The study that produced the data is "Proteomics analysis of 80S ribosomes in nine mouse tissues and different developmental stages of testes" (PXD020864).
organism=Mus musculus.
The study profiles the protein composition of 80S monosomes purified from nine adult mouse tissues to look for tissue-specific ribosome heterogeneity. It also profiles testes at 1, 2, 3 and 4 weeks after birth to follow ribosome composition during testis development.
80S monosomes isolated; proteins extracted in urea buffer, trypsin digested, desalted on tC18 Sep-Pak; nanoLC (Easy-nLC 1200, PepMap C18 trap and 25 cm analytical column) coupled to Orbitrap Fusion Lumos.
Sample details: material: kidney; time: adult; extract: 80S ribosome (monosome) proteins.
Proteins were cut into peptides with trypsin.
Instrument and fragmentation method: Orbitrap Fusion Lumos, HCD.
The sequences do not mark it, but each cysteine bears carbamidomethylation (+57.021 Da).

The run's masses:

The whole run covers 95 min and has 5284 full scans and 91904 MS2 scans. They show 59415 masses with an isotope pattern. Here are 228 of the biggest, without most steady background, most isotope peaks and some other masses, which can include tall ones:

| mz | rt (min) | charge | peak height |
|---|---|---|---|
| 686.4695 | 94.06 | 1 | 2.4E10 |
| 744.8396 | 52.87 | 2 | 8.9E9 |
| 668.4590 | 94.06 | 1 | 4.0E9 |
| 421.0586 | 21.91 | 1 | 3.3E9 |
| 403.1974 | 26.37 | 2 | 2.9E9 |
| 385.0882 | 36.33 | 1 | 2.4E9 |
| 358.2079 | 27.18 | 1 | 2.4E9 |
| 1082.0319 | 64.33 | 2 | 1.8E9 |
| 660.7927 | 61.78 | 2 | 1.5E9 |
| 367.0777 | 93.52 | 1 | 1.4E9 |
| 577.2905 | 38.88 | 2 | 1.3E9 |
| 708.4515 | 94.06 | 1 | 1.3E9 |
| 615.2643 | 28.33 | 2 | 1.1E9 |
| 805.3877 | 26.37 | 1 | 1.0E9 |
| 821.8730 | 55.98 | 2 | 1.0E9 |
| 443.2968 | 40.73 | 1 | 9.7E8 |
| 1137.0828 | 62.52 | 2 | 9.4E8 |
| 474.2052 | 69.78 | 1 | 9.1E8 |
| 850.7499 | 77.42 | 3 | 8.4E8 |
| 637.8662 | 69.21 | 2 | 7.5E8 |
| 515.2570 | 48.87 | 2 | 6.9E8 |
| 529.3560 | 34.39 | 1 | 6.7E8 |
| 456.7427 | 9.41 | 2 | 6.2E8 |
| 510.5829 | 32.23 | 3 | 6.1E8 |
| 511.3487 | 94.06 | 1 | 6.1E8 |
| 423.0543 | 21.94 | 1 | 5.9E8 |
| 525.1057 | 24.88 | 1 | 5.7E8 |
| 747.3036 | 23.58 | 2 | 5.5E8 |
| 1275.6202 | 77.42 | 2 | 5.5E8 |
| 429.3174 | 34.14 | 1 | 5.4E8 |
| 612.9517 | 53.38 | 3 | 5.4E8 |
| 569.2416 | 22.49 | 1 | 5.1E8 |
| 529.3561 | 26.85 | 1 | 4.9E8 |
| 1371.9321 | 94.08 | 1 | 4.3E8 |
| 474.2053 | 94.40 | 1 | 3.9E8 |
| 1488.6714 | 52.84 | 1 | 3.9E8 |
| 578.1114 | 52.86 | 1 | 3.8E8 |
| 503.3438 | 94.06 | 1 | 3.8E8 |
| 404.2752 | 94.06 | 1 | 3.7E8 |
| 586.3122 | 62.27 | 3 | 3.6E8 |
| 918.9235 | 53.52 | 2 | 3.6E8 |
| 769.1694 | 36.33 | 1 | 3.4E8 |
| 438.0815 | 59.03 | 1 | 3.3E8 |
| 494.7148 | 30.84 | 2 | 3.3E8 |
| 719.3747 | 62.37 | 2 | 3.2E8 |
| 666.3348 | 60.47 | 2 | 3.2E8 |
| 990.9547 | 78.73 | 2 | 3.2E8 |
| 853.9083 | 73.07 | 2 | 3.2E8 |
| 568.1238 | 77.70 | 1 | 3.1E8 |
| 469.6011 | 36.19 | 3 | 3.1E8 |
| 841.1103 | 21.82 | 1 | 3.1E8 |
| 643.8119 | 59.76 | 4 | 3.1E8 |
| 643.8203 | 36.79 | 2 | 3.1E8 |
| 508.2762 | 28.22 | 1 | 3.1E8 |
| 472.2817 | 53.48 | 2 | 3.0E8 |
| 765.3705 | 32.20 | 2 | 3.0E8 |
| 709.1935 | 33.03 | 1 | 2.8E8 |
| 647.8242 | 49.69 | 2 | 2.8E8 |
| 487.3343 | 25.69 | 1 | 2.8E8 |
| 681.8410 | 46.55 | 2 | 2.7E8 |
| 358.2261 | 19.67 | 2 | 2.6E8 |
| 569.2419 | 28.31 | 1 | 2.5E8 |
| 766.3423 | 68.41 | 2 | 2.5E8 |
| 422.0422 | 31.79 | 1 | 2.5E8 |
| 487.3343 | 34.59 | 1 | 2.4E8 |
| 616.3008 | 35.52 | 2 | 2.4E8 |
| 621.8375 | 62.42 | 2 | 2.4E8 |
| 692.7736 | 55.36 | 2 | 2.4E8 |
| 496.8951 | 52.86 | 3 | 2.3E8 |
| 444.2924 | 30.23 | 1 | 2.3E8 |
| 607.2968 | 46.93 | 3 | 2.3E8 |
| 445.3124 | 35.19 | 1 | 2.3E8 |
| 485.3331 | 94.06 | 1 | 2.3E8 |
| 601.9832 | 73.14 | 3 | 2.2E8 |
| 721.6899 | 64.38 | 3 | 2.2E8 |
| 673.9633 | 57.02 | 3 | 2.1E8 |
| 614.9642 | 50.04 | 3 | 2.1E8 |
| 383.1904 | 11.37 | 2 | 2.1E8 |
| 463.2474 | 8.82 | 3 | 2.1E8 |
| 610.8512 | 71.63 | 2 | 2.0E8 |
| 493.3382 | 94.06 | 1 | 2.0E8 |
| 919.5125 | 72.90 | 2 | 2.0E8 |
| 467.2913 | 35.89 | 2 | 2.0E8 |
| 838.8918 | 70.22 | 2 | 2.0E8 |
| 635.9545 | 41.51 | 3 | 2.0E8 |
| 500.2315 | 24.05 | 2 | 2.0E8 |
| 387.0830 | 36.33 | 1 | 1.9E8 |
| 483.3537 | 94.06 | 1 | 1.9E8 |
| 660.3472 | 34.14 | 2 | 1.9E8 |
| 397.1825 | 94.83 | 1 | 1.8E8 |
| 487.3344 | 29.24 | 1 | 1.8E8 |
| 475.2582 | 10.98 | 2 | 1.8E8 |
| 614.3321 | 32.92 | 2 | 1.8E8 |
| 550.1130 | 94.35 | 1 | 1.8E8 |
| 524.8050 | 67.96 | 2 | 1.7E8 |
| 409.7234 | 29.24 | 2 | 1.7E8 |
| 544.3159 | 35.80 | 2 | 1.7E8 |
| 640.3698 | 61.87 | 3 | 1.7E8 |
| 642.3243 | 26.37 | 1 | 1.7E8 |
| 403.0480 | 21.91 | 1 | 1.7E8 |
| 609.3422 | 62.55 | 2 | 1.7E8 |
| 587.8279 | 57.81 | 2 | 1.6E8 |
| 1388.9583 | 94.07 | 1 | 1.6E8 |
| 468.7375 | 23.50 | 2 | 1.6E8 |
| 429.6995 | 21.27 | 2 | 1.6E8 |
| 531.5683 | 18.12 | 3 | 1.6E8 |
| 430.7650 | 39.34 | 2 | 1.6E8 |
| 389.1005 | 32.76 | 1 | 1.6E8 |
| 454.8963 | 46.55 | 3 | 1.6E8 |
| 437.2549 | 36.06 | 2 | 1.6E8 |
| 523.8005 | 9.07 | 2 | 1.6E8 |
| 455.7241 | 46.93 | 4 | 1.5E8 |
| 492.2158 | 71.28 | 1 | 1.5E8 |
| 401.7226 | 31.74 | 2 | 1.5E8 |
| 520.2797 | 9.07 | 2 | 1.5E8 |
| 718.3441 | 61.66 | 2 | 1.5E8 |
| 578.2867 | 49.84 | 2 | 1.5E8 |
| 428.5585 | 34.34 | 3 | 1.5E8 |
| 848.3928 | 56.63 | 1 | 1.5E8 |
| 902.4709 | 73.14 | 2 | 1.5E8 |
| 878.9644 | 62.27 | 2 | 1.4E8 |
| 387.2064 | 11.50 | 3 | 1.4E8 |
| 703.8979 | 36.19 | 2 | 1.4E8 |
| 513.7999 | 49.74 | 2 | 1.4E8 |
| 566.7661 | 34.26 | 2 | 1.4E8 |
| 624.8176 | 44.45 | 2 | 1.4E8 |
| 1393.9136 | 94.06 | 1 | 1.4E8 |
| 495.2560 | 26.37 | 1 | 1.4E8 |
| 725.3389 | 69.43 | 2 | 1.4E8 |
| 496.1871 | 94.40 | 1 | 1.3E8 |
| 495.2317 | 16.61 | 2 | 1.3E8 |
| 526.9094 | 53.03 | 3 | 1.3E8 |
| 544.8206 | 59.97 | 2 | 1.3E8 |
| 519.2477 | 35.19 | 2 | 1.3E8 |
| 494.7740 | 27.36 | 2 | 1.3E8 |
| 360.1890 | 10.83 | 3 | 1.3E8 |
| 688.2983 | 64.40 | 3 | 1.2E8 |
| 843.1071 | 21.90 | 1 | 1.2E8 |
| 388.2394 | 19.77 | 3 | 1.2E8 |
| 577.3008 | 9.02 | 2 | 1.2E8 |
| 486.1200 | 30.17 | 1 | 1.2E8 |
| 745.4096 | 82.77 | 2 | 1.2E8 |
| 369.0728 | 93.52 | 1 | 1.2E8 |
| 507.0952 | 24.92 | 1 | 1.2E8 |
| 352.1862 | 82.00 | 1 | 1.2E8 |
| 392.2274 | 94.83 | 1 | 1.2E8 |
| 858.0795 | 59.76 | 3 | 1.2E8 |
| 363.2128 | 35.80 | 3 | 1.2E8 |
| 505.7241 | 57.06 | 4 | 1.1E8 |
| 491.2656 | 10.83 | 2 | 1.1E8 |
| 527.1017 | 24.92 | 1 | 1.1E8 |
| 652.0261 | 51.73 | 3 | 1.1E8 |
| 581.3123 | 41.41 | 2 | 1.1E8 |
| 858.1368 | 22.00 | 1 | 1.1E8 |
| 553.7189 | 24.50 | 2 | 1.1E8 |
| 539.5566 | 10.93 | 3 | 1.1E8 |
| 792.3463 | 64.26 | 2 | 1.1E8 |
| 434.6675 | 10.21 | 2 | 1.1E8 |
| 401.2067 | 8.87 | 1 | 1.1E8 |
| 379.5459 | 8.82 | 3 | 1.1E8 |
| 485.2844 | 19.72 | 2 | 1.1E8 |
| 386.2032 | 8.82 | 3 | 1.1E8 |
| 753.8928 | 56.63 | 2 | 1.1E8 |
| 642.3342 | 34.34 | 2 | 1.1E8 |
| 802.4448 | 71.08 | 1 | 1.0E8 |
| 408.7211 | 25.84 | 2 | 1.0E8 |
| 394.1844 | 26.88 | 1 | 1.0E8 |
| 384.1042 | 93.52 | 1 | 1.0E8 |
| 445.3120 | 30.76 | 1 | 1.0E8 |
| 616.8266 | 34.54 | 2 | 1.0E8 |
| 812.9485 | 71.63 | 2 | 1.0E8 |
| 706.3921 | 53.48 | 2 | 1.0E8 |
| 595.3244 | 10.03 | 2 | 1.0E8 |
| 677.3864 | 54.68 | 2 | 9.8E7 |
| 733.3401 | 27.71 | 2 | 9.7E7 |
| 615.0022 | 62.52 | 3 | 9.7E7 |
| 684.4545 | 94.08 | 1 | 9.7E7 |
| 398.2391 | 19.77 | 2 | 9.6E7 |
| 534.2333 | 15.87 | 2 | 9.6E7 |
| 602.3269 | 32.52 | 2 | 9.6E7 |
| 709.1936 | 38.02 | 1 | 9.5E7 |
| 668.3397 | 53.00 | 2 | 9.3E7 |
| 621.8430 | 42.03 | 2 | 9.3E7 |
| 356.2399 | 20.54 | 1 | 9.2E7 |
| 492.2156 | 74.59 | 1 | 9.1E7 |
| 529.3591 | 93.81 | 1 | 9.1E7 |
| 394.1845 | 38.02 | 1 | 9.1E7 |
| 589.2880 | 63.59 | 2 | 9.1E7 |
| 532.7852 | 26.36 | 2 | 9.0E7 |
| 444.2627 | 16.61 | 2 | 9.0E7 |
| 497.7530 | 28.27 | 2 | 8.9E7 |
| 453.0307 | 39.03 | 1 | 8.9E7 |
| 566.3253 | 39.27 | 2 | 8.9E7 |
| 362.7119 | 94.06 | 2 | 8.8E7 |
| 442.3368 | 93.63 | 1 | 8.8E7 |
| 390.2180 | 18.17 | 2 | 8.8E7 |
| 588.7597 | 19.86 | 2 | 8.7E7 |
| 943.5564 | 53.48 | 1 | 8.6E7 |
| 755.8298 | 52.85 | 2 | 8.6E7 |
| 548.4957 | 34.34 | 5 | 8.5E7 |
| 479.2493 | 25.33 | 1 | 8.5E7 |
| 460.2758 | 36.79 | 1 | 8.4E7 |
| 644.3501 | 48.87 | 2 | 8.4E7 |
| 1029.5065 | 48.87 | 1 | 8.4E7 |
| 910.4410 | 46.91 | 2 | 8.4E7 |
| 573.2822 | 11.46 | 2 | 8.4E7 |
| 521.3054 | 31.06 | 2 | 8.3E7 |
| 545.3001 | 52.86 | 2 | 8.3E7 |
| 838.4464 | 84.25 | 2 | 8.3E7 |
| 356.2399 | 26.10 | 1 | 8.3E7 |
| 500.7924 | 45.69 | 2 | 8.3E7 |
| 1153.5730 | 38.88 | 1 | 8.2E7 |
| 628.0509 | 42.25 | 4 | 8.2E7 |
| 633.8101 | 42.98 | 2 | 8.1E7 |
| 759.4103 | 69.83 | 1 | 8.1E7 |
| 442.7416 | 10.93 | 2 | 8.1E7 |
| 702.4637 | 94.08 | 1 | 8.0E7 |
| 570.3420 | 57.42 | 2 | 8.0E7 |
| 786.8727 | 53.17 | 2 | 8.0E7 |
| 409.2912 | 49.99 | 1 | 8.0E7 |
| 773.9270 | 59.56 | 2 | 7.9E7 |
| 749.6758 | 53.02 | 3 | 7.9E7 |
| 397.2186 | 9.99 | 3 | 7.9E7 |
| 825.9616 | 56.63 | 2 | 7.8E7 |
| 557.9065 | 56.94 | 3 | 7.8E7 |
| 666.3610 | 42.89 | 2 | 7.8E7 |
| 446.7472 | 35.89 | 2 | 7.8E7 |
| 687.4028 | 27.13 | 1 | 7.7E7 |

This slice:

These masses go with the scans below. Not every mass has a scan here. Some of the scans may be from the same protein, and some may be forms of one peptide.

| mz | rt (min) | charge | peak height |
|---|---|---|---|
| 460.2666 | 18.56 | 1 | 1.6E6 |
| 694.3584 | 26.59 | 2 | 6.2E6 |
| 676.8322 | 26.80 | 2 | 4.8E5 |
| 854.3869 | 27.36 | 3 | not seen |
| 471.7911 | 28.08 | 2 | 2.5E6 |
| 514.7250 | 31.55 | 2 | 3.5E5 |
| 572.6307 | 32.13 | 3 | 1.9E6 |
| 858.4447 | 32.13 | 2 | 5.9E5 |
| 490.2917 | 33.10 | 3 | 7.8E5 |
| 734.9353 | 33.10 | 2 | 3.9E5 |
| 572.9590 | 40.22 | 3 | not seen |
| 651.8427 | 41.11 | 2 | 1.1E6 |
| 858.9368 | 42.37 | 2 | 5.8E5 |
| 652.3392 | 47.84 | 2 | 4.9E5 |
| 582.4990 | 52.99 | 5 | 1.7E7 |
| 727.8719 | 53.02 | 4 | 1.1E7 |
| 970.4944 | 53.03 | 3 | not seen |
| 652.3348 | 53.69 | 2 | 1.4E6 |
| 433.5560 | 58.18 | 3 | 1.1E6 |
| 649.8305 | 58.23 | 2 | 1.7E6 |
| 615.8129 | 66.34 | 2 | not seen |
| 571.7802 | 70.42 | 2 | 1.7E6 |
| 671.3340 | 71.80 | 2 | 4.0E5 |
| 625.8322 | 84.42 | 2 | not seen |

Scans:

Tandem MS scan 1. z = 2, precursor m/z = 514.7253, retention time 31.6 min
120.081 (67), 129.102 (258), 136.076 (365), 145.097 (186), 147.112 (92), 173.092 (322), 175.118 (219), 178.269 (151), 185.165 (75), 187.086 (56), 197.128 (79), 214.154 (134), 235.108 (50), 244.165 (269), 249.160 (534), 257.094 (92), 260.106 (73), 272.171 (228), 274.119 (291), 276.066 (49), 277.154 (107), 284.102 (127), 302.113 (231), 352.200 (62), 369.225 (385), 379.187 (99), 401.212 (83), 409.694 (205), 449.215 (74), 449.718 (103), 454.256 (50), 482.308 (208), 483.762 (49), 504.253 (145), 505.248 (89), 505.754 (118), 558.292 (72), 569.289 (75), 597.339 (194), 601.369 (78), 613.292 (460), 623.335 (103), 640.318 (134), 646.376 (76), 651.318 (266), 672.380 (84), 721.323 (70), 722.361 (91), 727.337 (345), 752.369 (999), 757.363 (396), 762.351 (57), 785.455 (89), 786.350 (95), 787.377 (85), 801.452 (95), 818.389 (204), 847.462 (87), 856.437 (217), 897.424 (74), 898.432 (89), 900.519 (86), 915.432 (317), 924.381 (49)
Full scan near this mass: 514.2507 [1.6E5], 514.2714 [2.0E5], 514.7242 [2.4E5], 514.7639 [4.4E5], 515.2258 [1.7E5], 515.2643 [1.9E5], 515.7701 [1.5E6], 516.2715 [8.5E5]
Peaks accounted for: 175.118 -> y1 +R; 272.171 -> y2 +P; 401.212 -> y3 +E; 613.292 -> y5 +PD; 727.337 -> y6 +N; 302.113 -> b2 +DW; 284.102 -> b2-H2O; 274.119 -> a2
Best candidate: DWNPDEPR (secure, 99%)
Protein: Cytochrome P450 2J5 (Cyp2j5, O54749) (or a close relative)
Looks chimeric with: TAVCDIPPR, 2+, precursor 514.76. Ions: 173.092 -> b2; 369.225 -> y3; 482.308 -> y4; 757.363 -> y6; 856.437 -> y7

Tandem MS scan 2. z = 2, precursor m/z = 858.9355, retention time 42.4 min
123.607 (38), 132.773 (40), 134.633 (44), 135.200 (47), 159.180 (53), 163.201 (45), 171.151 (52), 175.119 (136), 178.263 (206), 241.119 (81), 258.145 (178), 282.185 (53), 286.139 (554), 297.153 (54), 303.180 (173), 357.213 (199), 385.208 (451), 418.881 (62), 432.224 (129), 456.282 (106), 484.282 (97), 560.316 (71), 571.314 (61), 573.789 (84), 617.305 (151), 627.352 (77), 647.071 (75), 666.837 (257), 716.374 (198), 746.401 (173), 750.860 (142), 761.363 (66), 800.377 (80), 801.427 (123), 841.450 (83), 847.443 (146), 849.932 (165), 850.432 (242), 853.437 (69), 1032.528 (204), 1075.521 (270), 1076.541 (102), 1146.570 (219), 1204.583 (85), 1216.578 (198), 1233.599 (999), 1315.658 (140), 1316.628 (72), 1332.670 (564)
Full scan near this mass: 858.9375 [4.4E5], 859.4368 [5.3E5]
Peaks accounted for: 175.119 -> y1 +R; 303.180 -> y2 +Q; 432.224 -> y3 +E; 560.316 -> y4 +K; 746.401 -> y5 +W; 847.443 -> y6 +T; 1032.528 -> y8 +GQ; 1146.570 -> y9 +N; 573.789 -> y9(2+); 1233.599 -> y10 +S; 617.305 -> y10(2+); 1332.670 -> y11 +V; 666.837 -> y11(2+); 716.374 -> y12(2+) +V; 801.427 -> y14(2+) +GL; 286.139 -> b3 +N(deam)GL; 385.208 -> b4 +V; 484.282 -> b5 +V; 571.314 -> b6 +S; 1216.578 -> y10-NH3; 1315.658 -> y11-NH3; 258.145 -> a3; 357.213 -> a4; 456.282 -> a5; 849.932 -> parent-H2O(2+); 850.432 -> parent-NH3(2+)
Best candidate: N(deam)GLVVSNGQTWKEQR (secure, 99%)
Protein: Cytochrome P450 2J5 (Cyp2j5, O54749)

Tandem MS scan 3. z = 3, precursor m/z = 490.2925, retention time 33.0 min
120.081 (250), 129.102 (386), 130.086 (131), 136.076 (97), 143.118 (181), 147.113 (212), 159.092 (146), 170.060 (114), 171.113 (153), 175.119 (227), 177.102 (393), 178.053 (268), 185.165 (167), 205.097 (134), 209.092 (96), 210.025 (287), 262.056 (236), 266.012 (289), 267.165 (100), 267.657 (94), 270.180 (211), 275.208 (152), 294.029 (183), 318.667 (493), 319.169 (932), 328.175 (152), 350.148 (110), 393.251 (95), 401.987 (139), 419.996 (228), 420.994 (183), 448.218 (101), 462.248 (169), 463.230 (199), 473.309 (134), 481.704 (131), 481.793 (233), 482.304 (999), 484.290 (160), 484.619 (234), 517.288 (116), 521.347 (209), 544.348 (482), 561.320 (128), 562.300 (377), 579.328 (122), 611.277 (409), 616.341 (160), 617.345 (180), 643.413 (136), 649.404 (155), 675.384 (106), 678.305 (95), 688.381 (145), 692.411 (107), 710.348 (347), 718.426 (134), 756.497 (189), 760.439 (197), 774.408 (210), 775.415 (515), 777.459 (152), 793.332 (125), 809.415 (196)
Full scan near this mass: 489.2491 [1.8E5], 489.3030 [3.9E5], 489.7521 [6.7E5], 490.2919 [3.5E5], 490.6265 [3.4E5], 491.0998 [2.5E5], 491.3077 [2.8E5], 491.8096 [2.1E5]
Peaks accounted for: 147.113 -> y1 +K; 275.208 -> y2 +K; 521.347 -> y4 +FV; 649.404 -> y5 +Q; 777.459 -> y6 +Q; 579.328 -> b5; 692.411 -> b6 +L; 129.102 -> y1-H2O; 130.086 -> y1-NH3; 760.439 -> y6-NH3; 350.148 -> b3-NH3; 462.248 -> b4-H2O; 463.230 -> b4-NH3; 561.320 -> b5-H2O; 562.300 -> b5-NH3; 675.384 -> b6-NH3; 484.290 -> parent-H2O(3+); 484.619 -> parent-NH3(3+); 120.081 -> imm(F)
Best candidate: QTHLVLQQFVKK (secure, 99%)
Protein: Cytochrome P450 2J5 (Cyp2j5, O54749)
Looks chimeric with: GIVVYTGDR, 2+, precursor 490.26. Ions: 171.113 -> b2; 175.119 -> y1; 270.180 -> b3; 448.218 -> y4; 611.277 -> y5; 710.348 -> y6; 809.415 -> y7

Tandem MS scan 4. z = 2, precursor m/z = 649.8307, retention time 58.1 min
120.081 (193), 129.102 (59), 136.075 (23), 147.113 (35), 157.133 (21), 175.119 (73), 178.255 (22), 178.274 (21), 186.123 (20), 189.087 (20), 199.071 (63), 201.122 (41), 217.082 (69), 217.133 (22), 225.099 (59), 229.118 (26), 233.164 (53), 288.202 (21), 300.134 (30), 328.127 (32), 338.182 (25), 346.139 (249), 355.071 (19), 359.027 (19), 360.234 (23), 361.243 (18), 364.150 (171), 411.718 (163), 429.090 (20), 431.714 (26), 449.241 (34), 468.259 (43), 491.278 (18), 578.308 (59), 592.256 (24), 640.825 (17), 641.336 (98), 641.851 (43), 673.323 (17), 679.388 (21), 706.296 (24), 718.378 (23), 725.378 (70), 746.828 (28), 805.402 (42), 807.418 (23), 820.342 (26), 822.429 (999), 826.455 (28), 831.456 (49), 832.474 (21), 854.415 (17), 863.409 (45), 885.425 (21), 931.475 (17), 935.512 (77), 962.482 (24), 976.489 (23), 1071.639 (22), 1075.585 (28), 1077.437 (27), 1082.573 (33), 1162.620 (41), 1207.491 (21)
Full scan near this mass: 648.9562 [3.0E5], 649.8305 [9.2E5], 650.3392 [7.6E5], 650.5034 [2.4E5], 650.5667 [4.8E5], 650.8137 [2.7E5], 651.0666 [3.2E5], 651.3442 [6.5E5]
Peaks accounted for: 175.119 -> y1 +R; 360.234 -> y3 +GK; 491.278 -> y4 +M; 578.308 -> y5 +S; 725.378 -> y6 +F; 822.429 -> y7 +P; 411.718 -> y7(2+); 935.512 -> y8 +L; 468.259 -> y8(2+); 1082.573 -> y9 +F; 217.082 -> b2 +ES; 364.150 -> b3 +F; 805.402 -> y7-NH3; 199.071 -> b2-H2O; 346.139 -> b3-H2O; 189.087 -> a2; 640.825 -> parent-H2O(2+); 186.123 -> internal-GK; 120.081 -> imm(F)
Best candidate: ESFLPFSMGKR (secure, 99%)
Protein: Cytochrome P450 2J5 (Cyp2j5, O54749) (or a close relative)
Looks chimeric with: HSLMPMLETLK, 2+, precursor 650.34. Ions: 147.113 -> y1; 225.099 -> b2; 338.182 -> b3; 361.243 -> y3; 1075.585 -> y9; 1162.620 -> y10

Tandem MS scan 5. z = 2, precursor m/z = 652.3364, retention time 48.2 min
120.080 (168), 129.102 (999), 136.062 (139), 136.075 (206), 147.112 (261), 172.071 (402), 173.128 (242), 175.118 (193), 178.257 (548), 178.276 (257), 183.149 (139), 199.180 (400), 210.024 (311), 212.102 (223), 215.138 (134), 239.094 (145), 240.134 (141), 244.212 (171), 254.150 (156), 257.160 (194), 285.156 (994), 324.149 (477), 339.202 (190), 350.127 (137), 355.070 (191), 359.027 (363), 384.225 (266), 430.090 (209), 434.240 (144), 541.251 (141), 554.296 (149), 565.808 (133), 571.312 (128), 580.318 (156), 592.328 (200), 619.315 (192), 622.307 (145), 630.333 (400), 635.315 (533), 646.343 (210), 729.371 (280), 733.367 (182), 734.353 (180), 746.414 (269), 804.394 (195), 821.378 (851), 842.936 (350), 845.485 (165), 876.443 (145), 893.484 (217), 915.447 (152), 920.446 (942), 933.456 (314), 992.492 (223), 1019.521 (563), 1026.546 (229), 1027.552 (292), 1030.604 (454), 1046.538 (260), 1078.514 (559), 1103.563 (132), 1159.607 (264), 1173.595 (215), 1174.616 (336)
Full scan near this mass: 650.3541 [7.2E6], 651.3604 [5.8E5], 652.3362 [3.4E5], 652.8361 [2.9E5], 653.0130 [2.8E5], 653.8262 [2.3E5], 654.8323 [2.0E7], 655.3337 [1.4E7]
Relative to scan 2, the neutral mass is about 413.20 Da lighter. Shifted by that mass: scan 2's y4 to 147.112 (y1 here), y6 to 434.240 (y3 here), y8 to 619.315 (y5 here).
Peaks accounted for: 147.112 -> y1 +K; 434.240 -> y3 +TW; 619.315 -> y5 +GQ; 734.353 -> y6 +N(deam); 821.378 -> y7 +S; 920.446 -> y8 +V; 1019.521 -> y9 +V; 172.071 -> b2 +NG; 285.156 -> b3 +L; 384.225 -> b4 +V; 129.102 -> y1-H2O; 257.160 -> a3
Best candidate: NGLVVSN(deam)GQTWK (probable, 95%)
Protein: Cytochrome P450 2J5 (Cyp2j5, O54749)

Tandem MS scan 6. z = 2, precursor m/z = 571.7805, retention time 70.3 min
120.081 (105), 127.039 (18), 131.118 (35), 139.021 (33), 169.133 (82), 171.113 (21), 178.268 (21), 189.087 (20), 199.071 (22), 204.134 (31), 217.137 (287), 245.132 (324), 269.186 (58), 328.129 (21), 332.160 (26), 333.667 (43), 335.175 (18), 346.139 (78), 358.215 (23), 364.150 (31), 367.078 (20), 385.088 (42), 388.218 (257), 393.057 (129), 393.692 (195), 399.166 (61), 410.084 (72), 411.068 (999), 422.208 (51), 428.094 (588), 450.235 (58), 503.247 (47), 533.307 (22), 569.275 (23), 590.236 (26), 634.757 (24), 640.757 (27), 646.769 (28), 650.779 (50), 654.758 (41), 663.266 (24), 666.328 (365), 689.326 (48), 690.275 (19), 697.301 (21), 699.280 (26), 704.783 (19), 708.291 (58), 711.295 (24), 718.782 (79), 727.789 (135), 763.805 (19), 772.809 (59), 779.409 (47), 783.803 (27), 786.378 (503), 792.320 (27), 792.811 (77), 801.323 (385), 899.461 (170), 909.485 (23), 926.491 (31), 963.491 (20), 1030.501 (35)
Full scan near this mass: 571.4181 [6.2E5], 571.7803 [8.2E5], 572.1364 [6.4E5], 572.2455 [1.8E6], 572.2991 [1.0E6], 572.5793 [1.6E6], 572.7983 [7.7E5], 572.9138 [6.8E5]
Against scan 4, the neutral mass is about 156.10 Da lighter. Shared peaks include that scan's b3. Shifted by that mass: that scan's y3 to 204.134 (y2 here), y4 to 335.175 (y3 here), y5 to 422.208 (y4 here), y6 to 569.275 (y5 here), y7 to 666.328 (y6 here).
Peaks accounted for: 204.134 -> y2 +GK; 335.175 -> y3 +M; 422.208 -> y4 +S; 569.275 -> y5 +F; 666.328 -> y6 +P; 333.667 -> y6(2+); 779.409 -> y7 +L; 364.150 -> b3 +ESF; 199.071 -> b2-H2O; 346.139 -> b3-H2O; 189.087 -> a2; 120.081 -> imm(F)
Best candidate: ESFLPFSMGK (probable, 90%)
Protein: Cytochrome P450 2J5 (Cyp2j5, O54749) (or a close relative)
Looks chimeric with: IMLPWDPSGK, 2+, precursor 572.30. Ions: 245.132 -> b2; 358.215 -> b3; 388.218 -> y4; 503.247 -> y5; 689.326 -> y6; 786.378 -> y7; 899.461 -> y8; 1030.501 -> y9

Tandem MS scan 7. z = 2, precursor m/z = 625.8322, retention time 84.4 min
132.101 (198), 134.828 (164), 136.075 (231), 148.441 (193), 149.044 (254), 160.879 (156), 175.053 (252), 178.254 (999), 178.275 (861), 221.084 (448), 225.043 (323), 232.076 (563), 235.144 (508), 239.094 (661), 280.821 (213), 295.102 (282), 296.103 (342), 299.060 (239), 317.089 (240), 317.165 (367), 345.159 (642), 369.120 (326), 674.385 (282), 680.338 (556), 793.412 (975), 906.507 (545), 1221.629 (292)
Peaks accounted for: 680.338 -> y6; 793.412 -> y7 +L; 906.507 -> y8 +I; 175.053 -> b1 +(carb)-M; 232.076 -> b2 +G; 345.159 -> b3 +L; 317.165 -> a3; 136.075 -> imm(Y)
Best candidate: (carb)-MGLILSPASYR (probable, 90%)
Protein: Cytochrome P450 2J5 (Cyp2j5, O54749)

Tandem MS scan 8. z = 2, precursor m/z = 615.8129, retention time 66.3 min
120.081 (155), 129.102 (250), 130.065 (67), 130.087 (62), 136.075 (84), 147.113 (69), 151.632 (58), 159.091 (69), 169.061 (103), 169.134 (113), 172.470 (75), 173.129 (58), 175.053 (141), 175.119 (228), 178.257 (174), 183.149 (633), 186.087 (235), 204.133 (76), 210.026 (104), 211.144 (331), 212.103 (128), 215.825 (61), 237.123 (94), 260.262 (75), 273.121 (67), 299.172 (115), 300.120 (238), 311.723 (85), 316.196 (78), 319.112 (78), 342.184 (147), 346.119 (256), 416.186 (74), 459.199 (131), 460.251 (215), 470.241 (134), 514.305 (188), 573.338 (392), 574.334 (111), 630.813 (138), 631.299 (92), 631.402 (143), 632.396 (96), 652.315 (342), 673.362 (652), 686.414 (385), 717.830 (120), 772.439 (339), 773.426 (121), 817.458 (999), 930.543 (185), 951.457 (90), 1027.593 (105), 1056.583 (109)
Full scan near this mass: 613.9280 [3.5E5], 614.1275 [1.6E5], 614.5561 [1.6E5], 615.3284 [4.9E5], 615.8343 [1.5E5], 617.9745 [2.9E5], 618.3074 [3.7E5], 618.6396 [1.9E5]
Peaks accounted for: 175.119 -> y1 +R; 673.362 -> y6; 772.439 -> y7 +V; 1056.583 -> y10 +GNI; 175.053 -> b1 +(carb)-M; 346.119 -> b3 +GN; 459.199 -> b4 +I; 951.457 -> b9-H2O
Best candidate: (carb)-MGNIVPLNSSR (probable, 90%)
Protein: Cytochrome P450 2J5 (Cyp2j5, O54749)

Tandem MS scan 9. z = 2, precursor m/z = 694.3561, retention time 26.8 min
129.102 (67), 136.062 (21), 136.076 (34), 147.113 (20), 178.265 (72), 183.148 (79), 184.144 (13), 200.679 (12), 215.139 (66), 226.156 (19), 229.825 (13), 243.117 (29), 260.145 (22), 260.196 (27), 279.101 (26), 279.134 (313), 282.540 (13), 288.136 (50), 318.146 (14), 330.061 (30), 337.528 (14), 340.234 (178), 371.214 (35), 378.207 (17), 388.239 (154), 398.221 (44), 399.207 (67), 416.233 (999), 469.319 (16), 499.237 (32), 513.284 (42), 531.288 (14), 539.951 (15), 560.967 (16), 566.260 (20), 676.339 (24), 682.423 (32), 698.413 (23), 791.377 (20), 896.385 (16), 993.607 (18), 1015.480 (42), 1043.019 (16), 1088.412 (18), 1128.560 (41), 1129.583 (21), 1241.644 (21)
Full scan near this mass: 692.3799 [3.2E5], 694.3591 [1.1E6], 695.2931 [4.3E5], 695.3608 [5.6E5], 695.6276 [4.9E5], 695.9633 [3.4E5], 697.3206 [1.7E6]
Peaks accounted for: 147.113 -> y1 +K; 260.196 -> y2 +L; 1015.480 -> y8; 1128.560 -> y9 +L; 260.145 -> b2 +KM; 129.102 -> y1-H2O; 499.237 -> y8-H2O(2+); 243.117 -> b2-NH3
Best candidate: KMLSCEHELLK (probable, 90%)
Protein: Cysteine-rich secretory protein 1 (Crisp1, Q03401)

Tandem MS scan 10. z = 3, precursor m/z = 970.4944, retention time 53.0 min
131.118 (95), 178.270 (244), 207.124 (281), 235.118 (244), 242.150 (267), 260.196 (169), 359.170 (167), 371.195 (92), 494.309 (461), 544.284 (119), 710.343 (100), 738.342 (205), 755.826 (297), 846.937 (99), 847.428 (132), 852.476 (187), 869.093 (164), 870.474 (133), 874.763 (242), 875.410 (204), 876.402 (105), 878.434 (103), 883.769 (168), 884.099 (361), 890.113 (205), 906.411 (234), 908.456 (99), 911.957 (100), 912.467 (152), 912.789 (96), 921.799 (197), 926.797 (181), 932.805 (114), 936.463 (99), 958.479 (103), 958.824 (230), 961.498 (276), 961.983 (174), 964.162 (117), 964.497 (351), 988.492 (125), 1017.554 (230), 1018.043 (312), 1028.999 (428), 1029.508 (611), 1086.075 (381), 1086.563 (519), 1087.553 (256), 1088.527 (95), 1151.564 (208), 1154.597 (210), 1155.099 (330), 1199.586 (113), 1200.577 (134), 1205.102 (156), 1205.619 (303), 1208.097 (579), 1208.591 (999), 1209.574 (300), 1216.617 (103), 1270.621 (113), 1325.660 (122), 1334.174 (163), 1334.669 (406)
Peaks accounted for: 260.196 -> y2 +LK; 494.309 -> y4 +PH; 852.476 -> y7 +PFN; 847.428 -> y15(2+); 911.957 -> y16(2+) +E; 961.498 -> y17(2+) +V; 1018.043 -> y18(2+) +L; 1086.563 -> y19(2+) +H; 1155.099 -> y20(2+) +H; 1205.619 -> y21(2+) +T; 1334.669 -> y23(2+) +EE; 890.113 -> y23(3+); 932.805 -> y24(3+) +Q; 242.150 -> b2 +IQ; 371.195 -> b3 +E; 738.342 -> b6 +ETH; 875.410 -> b7 +H; 988.492 -> b8 +L; 1087.553 -> b9 +V; 544.284 -> b9(2+); 1216.617 -> b10 +E; 936.463 -> b16(2+); 1029.508 -> b18(2+) +GQ(deam); 1151.564 -> b20(2+) +PF; 1208.591 -> b21(2+) +N; 1325.660 -> b23(2+) +PH; 1199.586 -> b10-NH3; 1270.621 -> b11-NH3; 964.497 -> parent-H2O(3+); 207.124 -> internal-PH-CO; 235.118 -> internal-PH; 912.467 -> y16(2+) 13C
Best candidate: IQEETHHLVEAIREEGGQ(deam)PFNPHLK (probable, 85%)
Protein: Cytochrome P450 2J5 (Cyp2j5, O54749)

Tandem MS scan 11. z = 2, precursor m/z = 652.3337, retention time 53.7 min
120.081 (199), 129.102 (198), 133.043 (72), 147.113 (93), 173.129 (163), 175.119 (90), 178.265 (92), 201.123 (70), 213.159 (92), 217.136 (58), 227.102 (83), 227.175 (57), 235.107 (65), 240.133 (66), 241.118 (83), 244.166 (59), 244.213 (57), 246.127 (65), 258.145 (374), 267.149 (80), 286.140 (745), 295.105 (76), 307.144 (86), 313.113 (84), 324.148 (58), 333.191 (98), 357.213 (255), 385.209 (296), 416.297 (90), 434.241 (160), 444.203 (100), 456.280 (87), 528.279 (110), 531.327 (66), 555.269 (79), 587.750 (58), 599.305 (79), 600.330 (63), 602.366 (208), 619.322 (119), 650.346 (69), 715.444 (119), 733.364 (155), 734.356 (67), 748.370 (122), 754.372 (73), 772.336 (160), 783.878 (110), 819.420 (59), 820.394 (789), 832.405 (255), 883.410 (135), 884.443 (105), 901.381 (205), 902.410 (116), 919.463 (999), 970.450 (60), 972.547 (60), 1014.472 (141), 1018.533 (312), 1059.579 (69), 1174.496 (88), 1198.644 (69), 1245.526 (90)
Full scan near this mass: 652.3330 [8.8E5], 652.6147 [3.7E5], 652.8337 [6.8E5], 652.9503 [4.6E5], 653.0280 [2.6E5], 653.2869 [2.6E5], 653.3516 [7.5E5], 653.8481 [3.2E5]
Same precursor as scan 5, but 5 min later. A modification may sit on another residue here, which would move the fragments between the two sites. The peaks in common include that scan's y1, y3 and y5.
Peaks accounted for: 147.113 -> y1 +K; 333.191 -> y2 +W; 434.241 -> y3 +T; 619.322 -> y5 +GQ; 733.364 -> y6 +N; 820.394 -> y7 +S; 919.463 -> y8 +V; 1018.533 -> y9 +V; 286.140 -> b3 +N(deam)GL; 385.209 -> b4 +V; 129.102 -> y1-H2O; 258.145 -> a3; 357.213 -> a4; 213.159 -> internal-LV
Best candidate: N(deam)GLVVSNGQTWK (secure, 98%)
Protein: Cytochrome P450 2J5 (Cyp2j5, O54749)

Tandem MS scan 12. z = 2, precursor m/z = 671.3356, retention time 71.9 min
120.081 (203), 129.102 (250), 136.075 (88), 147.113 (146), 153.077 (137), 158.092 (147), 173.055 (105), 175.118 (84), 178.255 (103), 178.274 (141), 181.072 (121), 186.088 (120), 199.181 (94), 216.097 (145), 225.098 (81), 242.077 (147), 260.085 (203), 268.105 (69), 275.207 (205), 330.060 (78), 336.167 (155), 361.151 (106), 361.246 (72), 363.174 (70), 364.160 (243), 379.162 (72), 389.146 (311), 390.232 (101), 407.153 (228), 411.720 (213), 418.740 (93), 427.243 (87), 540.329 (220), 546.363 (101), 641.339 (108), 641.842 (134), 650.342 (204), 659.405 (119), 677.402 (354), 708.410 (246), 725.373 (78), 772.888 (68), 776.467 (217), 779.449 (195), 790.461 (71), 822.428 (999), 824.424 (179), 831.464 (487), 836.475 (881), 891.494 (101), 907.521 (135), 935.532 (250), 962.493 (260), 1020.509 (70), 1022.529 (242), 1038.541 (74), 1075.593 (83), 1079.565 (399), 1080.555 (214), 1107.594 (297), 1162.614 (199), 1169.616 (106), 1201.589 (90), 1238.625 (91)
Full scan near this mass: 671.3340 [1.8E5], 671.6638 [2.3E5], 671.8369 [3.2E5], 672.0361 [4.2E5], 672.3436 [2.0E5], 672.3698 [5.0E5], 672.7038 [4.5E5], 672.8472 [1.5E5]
Compared with scan 4, the neutral mass is about 43.01 Da heavier. Shared peaks include scan 4's y1, y6, y7 and y7(2+). Shifted by that mass: that scan's b2 to 260.085, b3 to 407.153.
Peaks accounted for: 175.118 -> y1 +R; 725.373 -> y6; 822.428 -> y7 +P; 411.720 -> y7(2+); 1169.616 -> y10 +SFL; 173.055 -> b1 +(carb)-E; 260.085 -> b2 +S; 407.153 -> b3 +F; 158.092 -> y1-NH3; 242.077 -> b2-H2O; 389.146 -> b3-H2O; 379.162 -> a3; 120.081 -> imm(F)
Best candidate: (carb)-ESFLPFSMGKR (probable, 85%)
Protein: Cytochrome P450 2J5 (Cyp2j5, O54749) (or a close relative)

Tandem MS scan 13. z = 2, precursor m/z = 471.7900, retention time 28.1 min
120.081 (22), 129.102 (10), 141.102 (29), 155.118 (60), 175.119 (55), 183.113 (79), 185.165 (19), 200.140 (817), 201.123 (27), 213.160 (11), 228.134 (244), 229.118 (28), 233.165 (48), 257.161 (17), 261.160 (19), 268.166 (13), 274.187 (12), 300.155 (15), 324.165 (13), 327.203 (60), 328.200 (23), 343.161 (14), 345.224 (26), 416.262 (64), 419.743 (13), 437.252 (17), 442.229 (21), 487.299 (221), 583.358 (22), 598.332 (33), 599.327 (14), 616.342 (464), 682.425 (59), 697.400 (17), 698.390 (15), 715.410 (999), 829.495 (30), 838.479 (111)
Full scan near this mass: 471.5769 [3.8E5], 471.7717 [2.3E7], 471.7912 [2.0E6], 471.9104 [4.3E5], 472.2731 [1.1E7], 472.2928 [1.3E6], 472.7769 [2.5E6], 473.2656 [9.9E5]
Peaks accounted for: 583.358 -> y5; 682.425 -> y6 +V; 829.495 -> y7 +F; 261.160 -> b2 +LF; 697.400 -> b6; 129.102 -> y1-H2O; 233.165 -> a2; 120.081 -> imm(F)
Best candidate: LFVSHIVK (probable, 90%)
Protein: Cytochrome P450 2J5 (Cyp2j5, O54749)

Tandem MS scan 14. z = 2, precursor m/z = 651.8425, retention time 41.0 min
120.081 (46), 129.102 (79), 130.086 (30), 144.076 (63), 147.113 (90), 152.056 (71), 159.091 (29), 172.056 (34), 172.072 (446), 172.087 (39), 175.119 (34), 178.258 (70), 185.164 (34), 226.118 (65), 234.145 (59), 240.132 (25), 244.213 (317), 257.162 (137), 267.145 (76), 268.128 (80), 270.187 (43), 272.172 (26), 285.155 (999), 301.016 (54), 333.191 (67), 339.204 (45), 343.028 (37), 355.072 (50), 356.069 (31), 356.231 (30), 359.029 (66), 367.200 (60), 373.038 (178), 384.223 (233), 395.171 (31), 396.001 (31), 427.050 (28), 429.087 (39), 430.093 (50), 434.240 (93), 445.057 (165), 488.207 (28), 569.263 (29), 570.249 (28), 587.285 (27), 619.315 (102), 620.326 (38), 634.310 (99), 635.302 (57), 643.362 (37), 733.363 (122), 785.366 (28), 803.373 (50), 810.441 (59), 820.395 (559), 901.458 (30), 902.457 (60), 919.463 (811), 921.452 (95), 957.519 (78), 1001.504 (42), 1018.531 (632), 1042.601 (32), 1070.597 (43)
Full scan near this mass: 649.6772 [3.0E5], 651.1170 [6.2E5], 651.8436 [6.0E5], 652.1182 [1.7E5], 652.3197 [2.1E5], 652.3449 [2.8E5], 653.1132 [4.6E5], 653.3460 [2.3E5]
Compared with scan 11, this peptide measures about 0.98 Da lighter. Shared peaks include scan 11's y1, y2, y3, y5, y6, y7, y8 and y9. Shifted by that mass: scan 11's b3 to 285.155, b4 to 384.223.
Peaks accounted for: 147.113 -> y1 +K; 333.191 -> y2 +W; 434.240 -> y3 +T; 619.315 -> y5 +GQ; 733.363 -> y6 +N; 820.395 -> y7 +S; 919.463 -> y8 +V; 1018.531 -> y9 +V; 172.072 -> b2 +NG; 285.155 -> b3 +L; 384.223 -> b4 +V; 129.102 -> y1-H2O; 130.086 -> y1-NH3; 803.373 -> y7-NH3; 901.458 -> y8-H2O; 1001.504 -> y9-NH3; 267.145 -> b3-H2O; 268.128 -> b3-NH3; 367.200 -> b4-NH3; 144.076 -> a2; 257.162 -> a3; 356.231 -> a4; 159.091 -> imm(W)
Best candidate: NGLVVSNGQTWK (secure, 99%)
Protein: Cytochrome P450 2J5 (Cyp2j5, O54749)

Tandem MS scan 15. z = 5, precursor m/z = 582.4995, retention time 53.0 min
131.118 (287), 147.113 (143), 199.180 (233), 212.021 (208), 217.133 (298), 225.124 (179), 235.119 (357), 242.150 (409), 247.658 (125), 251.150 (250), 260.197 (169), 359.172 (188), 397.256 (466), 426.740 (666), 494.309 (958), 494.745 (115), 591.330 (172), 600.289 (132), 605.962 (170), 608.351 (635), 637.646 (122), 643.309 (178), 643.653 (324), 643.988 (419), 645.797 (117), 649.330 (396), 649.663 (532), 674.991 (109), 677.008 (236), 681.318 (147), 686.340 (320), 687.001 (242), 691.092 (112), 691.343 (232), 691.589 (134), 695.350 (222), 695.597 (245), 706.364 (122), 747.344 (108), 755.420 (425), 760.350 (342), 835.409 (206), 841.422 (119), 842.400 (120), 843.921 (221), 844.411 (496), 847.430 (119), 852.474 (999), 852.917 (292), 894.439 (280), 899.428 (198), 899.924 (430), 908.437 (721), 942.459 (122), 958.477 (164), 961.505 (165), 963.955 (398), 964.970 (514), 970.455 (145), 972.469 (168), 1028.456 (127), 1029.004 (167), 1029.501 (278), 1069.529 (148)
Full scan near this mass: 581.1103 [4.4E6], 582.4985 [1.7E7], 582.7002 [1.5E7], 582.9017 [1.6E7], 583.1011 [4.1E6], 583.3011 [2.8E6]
Against scan 10, this peptide measures about 1.00 Da lighter. Recurring here: scan 10's b2, y2, y4 and y7. Shifted by that mass, divided by the ion's charge: scan 10's b18(2+) to 1029.004.
Peaks accounted for: 147.113 -> y1 +K; 260.197 -> y2 +L; 397.256 -> y3 +H; 494.309 -> y4 +P; 247.658 -> y4(2+); 608.351 -> y5 +N; 755.420 -> y6 +F; 852.474 -> y7 +P; 426.740 -> y7(2+); 242.150 -> b2 +IQ; 494.745 -> b8(2+); 964.970 -> b17(2+); 643.653 -> b17(3+); 1029.004 -> b18(2+) +Q; 686.340 -> b18(3+); 591.330 -> y5-NH3; 225.124 -> b2-NH3; 600.289 -> b10-NH3(2+); 235.119 -> internal-PH; 251.150 -> internal-HL; 359.172 -> internal-PFN; 706.364 -> internal-PFNPHL; 643.988 -> b17(3+) 13C; 1029.501 -> b18(2+) 13C
Best candidate: IQEETHHLVEAIREEGGQPFNPHLK (probable, 90%)
Protein: Cytochrome P450 2J5 (Cyp2j5, O54749)

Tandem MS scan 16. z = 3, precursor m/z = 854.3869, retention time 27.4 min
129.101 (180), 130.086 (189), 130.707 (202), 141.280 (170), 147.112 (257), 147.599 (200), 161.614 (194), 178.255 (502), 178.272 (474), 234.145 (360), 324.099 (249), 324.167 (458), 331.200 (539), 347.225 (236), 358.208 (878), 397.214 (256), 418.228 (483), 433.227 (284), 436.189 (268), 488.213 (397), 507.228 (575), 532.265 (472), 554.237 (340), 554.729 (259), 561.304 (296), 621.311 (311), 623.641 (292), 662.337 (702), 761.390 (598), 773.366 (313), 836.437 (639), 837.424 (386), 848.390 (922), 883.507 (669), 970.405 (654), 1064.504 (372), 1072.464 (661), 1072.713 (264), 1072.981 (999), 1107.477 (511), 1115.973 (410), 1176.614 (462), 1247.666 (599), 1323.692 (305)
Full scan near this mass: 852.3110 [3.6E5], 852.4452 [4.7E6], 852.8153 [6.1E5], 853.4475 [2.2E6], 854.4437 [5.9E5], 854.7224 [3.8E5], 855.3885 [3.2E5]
Peaks accounted for: 147.112 -> y1 +K; 234.145 -> y2 +S; 331.200 -> y3 +P; 418.228 -> y4 +S; 970.405 -> y9; 554.237 -> y10(2+) +H; 883.507 -> b9; 561.304 -> b11(2+) +HT; 662.337 -> b13(2+) +SD; 1072.464 -> b20(2+); 1115.973 -> b21(2+) +S; 129.101 -> y1-H2O; 130.086 -> y1-NH3; 1107.477 -> b21-NH3(2+); 848.390 -> parent-H2O(3+); 324.167 -> internal-VSH
Best candidate: AVGRLEAVSHTSDMHCGYGDSPSK (probable, 90%)
Protein: Adenylyl cyclase-associated protein 1 (Cap1, P40124)

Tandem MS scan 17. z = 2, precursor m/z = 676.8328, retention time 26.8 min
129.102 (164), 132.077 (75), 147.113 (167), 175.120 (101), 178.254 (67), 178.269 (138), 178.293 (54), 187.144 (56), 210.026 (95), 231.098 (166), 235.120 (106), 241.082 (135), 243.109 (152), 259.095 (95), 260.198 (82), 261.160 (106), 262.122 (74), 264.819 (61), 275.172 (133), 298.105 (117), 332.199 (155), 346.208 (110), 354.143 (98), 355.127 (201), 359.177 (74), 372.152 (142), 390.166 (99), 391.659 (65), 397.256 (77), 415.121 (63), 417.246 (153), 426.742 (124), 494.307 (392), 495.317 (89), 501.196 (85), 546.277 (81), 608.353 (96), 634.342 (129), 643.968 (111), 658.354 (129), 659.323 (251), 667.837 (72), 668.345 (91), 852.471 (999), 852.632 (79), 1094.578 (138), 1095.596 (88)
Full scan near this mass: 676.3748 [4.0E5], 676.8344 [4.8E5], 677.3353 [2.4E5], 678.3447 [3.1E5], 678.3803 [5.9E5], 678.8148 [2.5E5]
Relative to scan 15, this peptide measures about 1555.81 Da lighter. Shared peaks include that scan's y1, y2, y3, y4, y5, y7 and y7(2+).
Peaks accounted for: 147.113 -> y1 +K; 260.198 -> y2 +L; 397.256 -> y3 +H; 494.307 -> y4 +P; 608.353 -> y5 +N; 852.471 -> y7 +PF; 426.742 -> y7(2+); 1094.578 -> y10 +GGQ; 259.095 -> b2 +EE; 501.196 -> b5 +GGQ; 129.102 -> y1-H2O; 241.082 -> b2-H2O; 298.105 -> b3-H2O; 355.127 -> b4-H2O; 231.098 -> a2; 667.837 -> parent-H2O(2+); 235.120 -> internal-PH; 243.109 -> internal-GGQ; 262.122 -> internal-FN; 372.152 -> internal-EGGQ; 668.345 -> parent-H2O(2+) 13C
Best candidate: EEGGQPFNPHLK (secure, 99%)
Protein: Cytochrome P450 2J5 (Cyp2j5, O54749)

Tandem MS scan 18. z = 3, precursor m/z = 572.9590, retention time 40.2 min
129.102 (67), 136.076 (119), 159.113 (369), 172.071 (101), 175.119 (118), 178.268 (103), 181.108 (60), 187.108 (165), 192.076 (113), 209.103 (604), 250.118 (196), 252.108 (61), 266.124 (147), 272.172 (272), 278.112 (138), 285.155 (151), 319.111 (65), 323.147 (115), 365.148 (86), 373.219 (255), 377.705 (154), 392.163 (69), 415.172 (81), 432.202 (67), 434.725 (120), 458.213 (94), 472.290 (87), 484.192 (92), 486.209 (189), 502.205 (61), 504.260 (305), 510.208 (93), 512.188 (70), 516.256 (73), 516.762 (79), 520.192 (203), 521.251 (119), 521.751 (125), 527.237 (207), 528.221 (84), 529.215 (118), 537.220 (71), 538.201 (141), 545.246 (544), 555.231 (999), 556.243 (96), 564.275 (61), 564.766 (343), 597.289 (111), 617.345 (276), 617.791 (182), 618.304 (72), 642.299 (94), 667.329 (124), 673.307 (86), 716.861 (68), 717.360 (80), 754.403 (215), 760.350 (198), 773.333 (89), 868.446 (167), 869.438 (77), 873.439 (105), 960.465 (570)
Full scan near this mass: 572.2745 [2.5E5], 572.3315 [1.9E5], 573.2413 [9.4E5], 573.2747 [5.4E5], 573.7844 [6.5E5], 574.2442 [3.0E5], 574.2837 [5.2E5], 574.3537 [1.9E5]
Peaks accounted for: 175.119 -> y1 +R; 516.762 -> y8(2+); 617.791 -> y10(2+) +SN(deam); 667.329 -> y11(2+) +V; 716.861 -> y12(2+) +V; 172.071 -> b2 +NG; 285.155 -> b3 +L; 717.360 -> y12(2+) 13C
Best candidate: NGLVVSN(deam)GQTWKEQR (favoured, 70%)
Protein: Cytochrome P450 2J5 (Cyp2j5, O54749), if the peptide is right

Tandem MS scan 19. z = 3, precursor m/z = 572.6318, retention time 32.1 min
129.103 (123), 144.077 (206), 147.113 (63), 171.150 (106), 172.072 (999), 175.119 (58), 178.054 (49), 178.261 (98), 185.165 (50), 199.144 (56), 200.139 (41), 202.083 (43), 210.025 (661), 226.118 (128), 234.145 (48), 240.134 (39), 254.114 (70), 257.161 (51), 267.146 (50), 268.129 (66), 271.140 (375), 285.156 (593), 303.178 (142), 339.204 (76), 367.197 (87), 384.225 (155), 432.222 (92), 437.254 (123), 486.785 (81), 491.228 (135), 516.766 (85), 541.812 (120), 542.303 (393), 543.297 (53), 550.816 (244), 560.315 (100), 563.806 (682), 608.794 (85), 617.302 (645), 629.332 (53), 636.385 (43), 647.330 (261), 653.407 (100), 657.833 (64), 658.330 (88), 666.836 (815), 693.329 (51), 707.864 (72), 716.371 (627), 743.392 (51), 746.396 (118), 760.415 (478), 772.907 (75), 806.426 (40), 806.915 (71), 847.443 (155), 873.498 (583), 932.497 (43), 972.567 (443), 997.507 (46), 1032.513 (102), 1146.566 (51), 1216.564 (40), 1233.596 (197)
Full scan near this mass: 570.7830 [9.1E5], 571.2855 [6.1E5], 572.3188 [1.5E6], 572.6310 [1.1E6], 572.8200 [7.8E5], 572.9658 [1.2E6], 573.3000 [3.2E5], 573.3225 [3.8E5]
Relative to scan 2, the neutral mass is about 0.98 Da lighter. The peaks in common include scan 2's y5, y6, y8, y9, y10, y10(2+), y11(2+) and y12(2+). Moved by the same mass: that scan's b3 to 285.156, b4 to 384.225.
Peaks accounted for: 175.119 -> y1 +R; 303.178 -> y2 +Q; 432.222 -> y3 +E; 560.315 -> y4 +K; 746.396 -> y5 +W; 847.443 -> y6 +T; 1032.513 -> y8 +GQ; 516.766 -> y8(2+); 1146.566 -> y9 +N; 1233.596 -> y10 +S; 617.302 -> y10(2+); 666.836 -> y11(2+) +V; 716.371 -> y12(2+) +V; 772.907 -> y13(2+) +L; 172.072 -> b2 +NG; 285.156 -> b3 +L; 384.225 -> b4 +V; 542.303 -> y4-H2O; 1216.564 -> y10-NH3; 608.794 -> y10-NH3(2+); 657.833 -> y11-H2O(2+); 658.330 -> y11-NH3(2+); 707.864 -> y12-NH3(2+); 267.146 -> b3-H2O; 268.129 -> b3-NH3; 367.197 -> b4-NH3; 144.077 -> a2; 257.161 -> a3; 171.150 -> internal-VV-CO; 199.144 -> internal-VV; 202.083 -> internal-SN
Best candidate: NGLVVSNGQTWKEQR (secure, 99%)
Protein: Cytochrome P450 2J5 (Cyp2j5, O54749)

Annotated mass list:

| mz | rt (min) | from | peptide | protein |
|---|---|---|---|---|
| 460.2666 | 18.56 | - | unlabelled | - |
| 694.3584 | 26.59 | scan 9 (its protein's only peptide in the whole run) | KMLSCEHELLK | Crisp1 (rests on one peptide) |
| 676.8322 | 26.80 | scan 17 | EEGGQPFNPHLK | Cyp2j5 |
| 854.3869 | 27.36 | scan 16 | AVGRLEAVSHTSDMHCGYGDSPSK | Cap1 |
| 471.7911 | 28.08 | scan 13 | LFVSHIVK | Cyp2j5 |
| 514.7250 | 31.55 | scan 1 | DWNPDEPR | Cyp2j5 (or a close relative) |
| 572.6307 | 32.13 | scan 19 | NGLVVSNGQTWKEQR | Cyp2j5 |
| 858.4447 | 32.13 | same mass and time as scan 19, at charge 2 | NGLVVSNGQTWKEQR | Cyp2j5 |
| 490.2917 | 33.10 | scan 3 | QTHLVLQQFVKK | Cyp2j5 |
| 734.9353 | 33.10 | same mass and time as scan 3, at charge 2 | QTHLVLQQFVKK | Cyp2j5 |
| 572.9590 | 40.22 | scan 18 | NGLVVSN(deam)GQTWKEQR (uncertain) | Cyp2j5, if the peptide is right |
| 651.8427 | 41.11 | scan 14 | NGLVVSNGQTWK | Cyp2j5 |
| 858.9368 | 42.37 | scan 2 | N(deam)GLVVSNGQTWKEQR | Cyp2j5 |
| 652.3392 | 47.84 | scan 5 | NGLVVSN(deam)GQTWK | Cyp2j5 |
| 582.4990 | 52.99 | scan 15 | IQEETHHLVEAIREEGGQPFNPHLK | Cyp2j5 |
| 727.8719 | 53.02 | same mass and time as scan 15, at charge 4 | IQEETHHLVEAIREEGGQPFNPHLK | Cyp2j5 |
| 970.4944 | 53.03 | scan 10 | IQEETHHLVEAIREEGGQ(deam)PFNPHLK | Cyp2j5 |
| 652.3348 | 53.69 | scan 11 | N(deam)GLVVSNGQTWK | Cyp2j5 |
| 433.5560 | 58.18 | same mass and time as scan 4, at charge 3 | ESFLPFSMGKR | Cyp2j5 (or a close relative) |
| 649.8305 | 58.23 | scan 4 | ESFLPFSMGKR | Cyp2j5 (or a close relative) |
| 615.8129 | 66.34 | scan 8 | (carb)-MGNIVPLNSSR | Cyp2j5 |
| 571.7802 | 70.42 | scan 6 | ESFLPFSMGK | Cyp2j5 (or a close relative) |
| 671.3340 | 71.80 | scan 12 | (carb)-ESFLPFSMGKR | Cyp2j5 (or a close relative) |
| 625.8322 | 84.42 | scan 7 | (carb)-MGLILSPASYR | Cyp2j5 |

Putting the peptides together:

- Scans 1, 2, 3, 4, 5, 6, 7, 8, 10, 11, 12, 13, 14, 15, 17 and 19: 11 peptides of Cytochrome P450 2J5 (Cyp2j5, O54749). These scans cover residues 63-74, 124-138, 159-183, 256-263, 268-275, 371-381, 435-445 and 484-494 of its 501 residues. 3 of the peptides could also come from a close relative. Scan 18 may belong here too.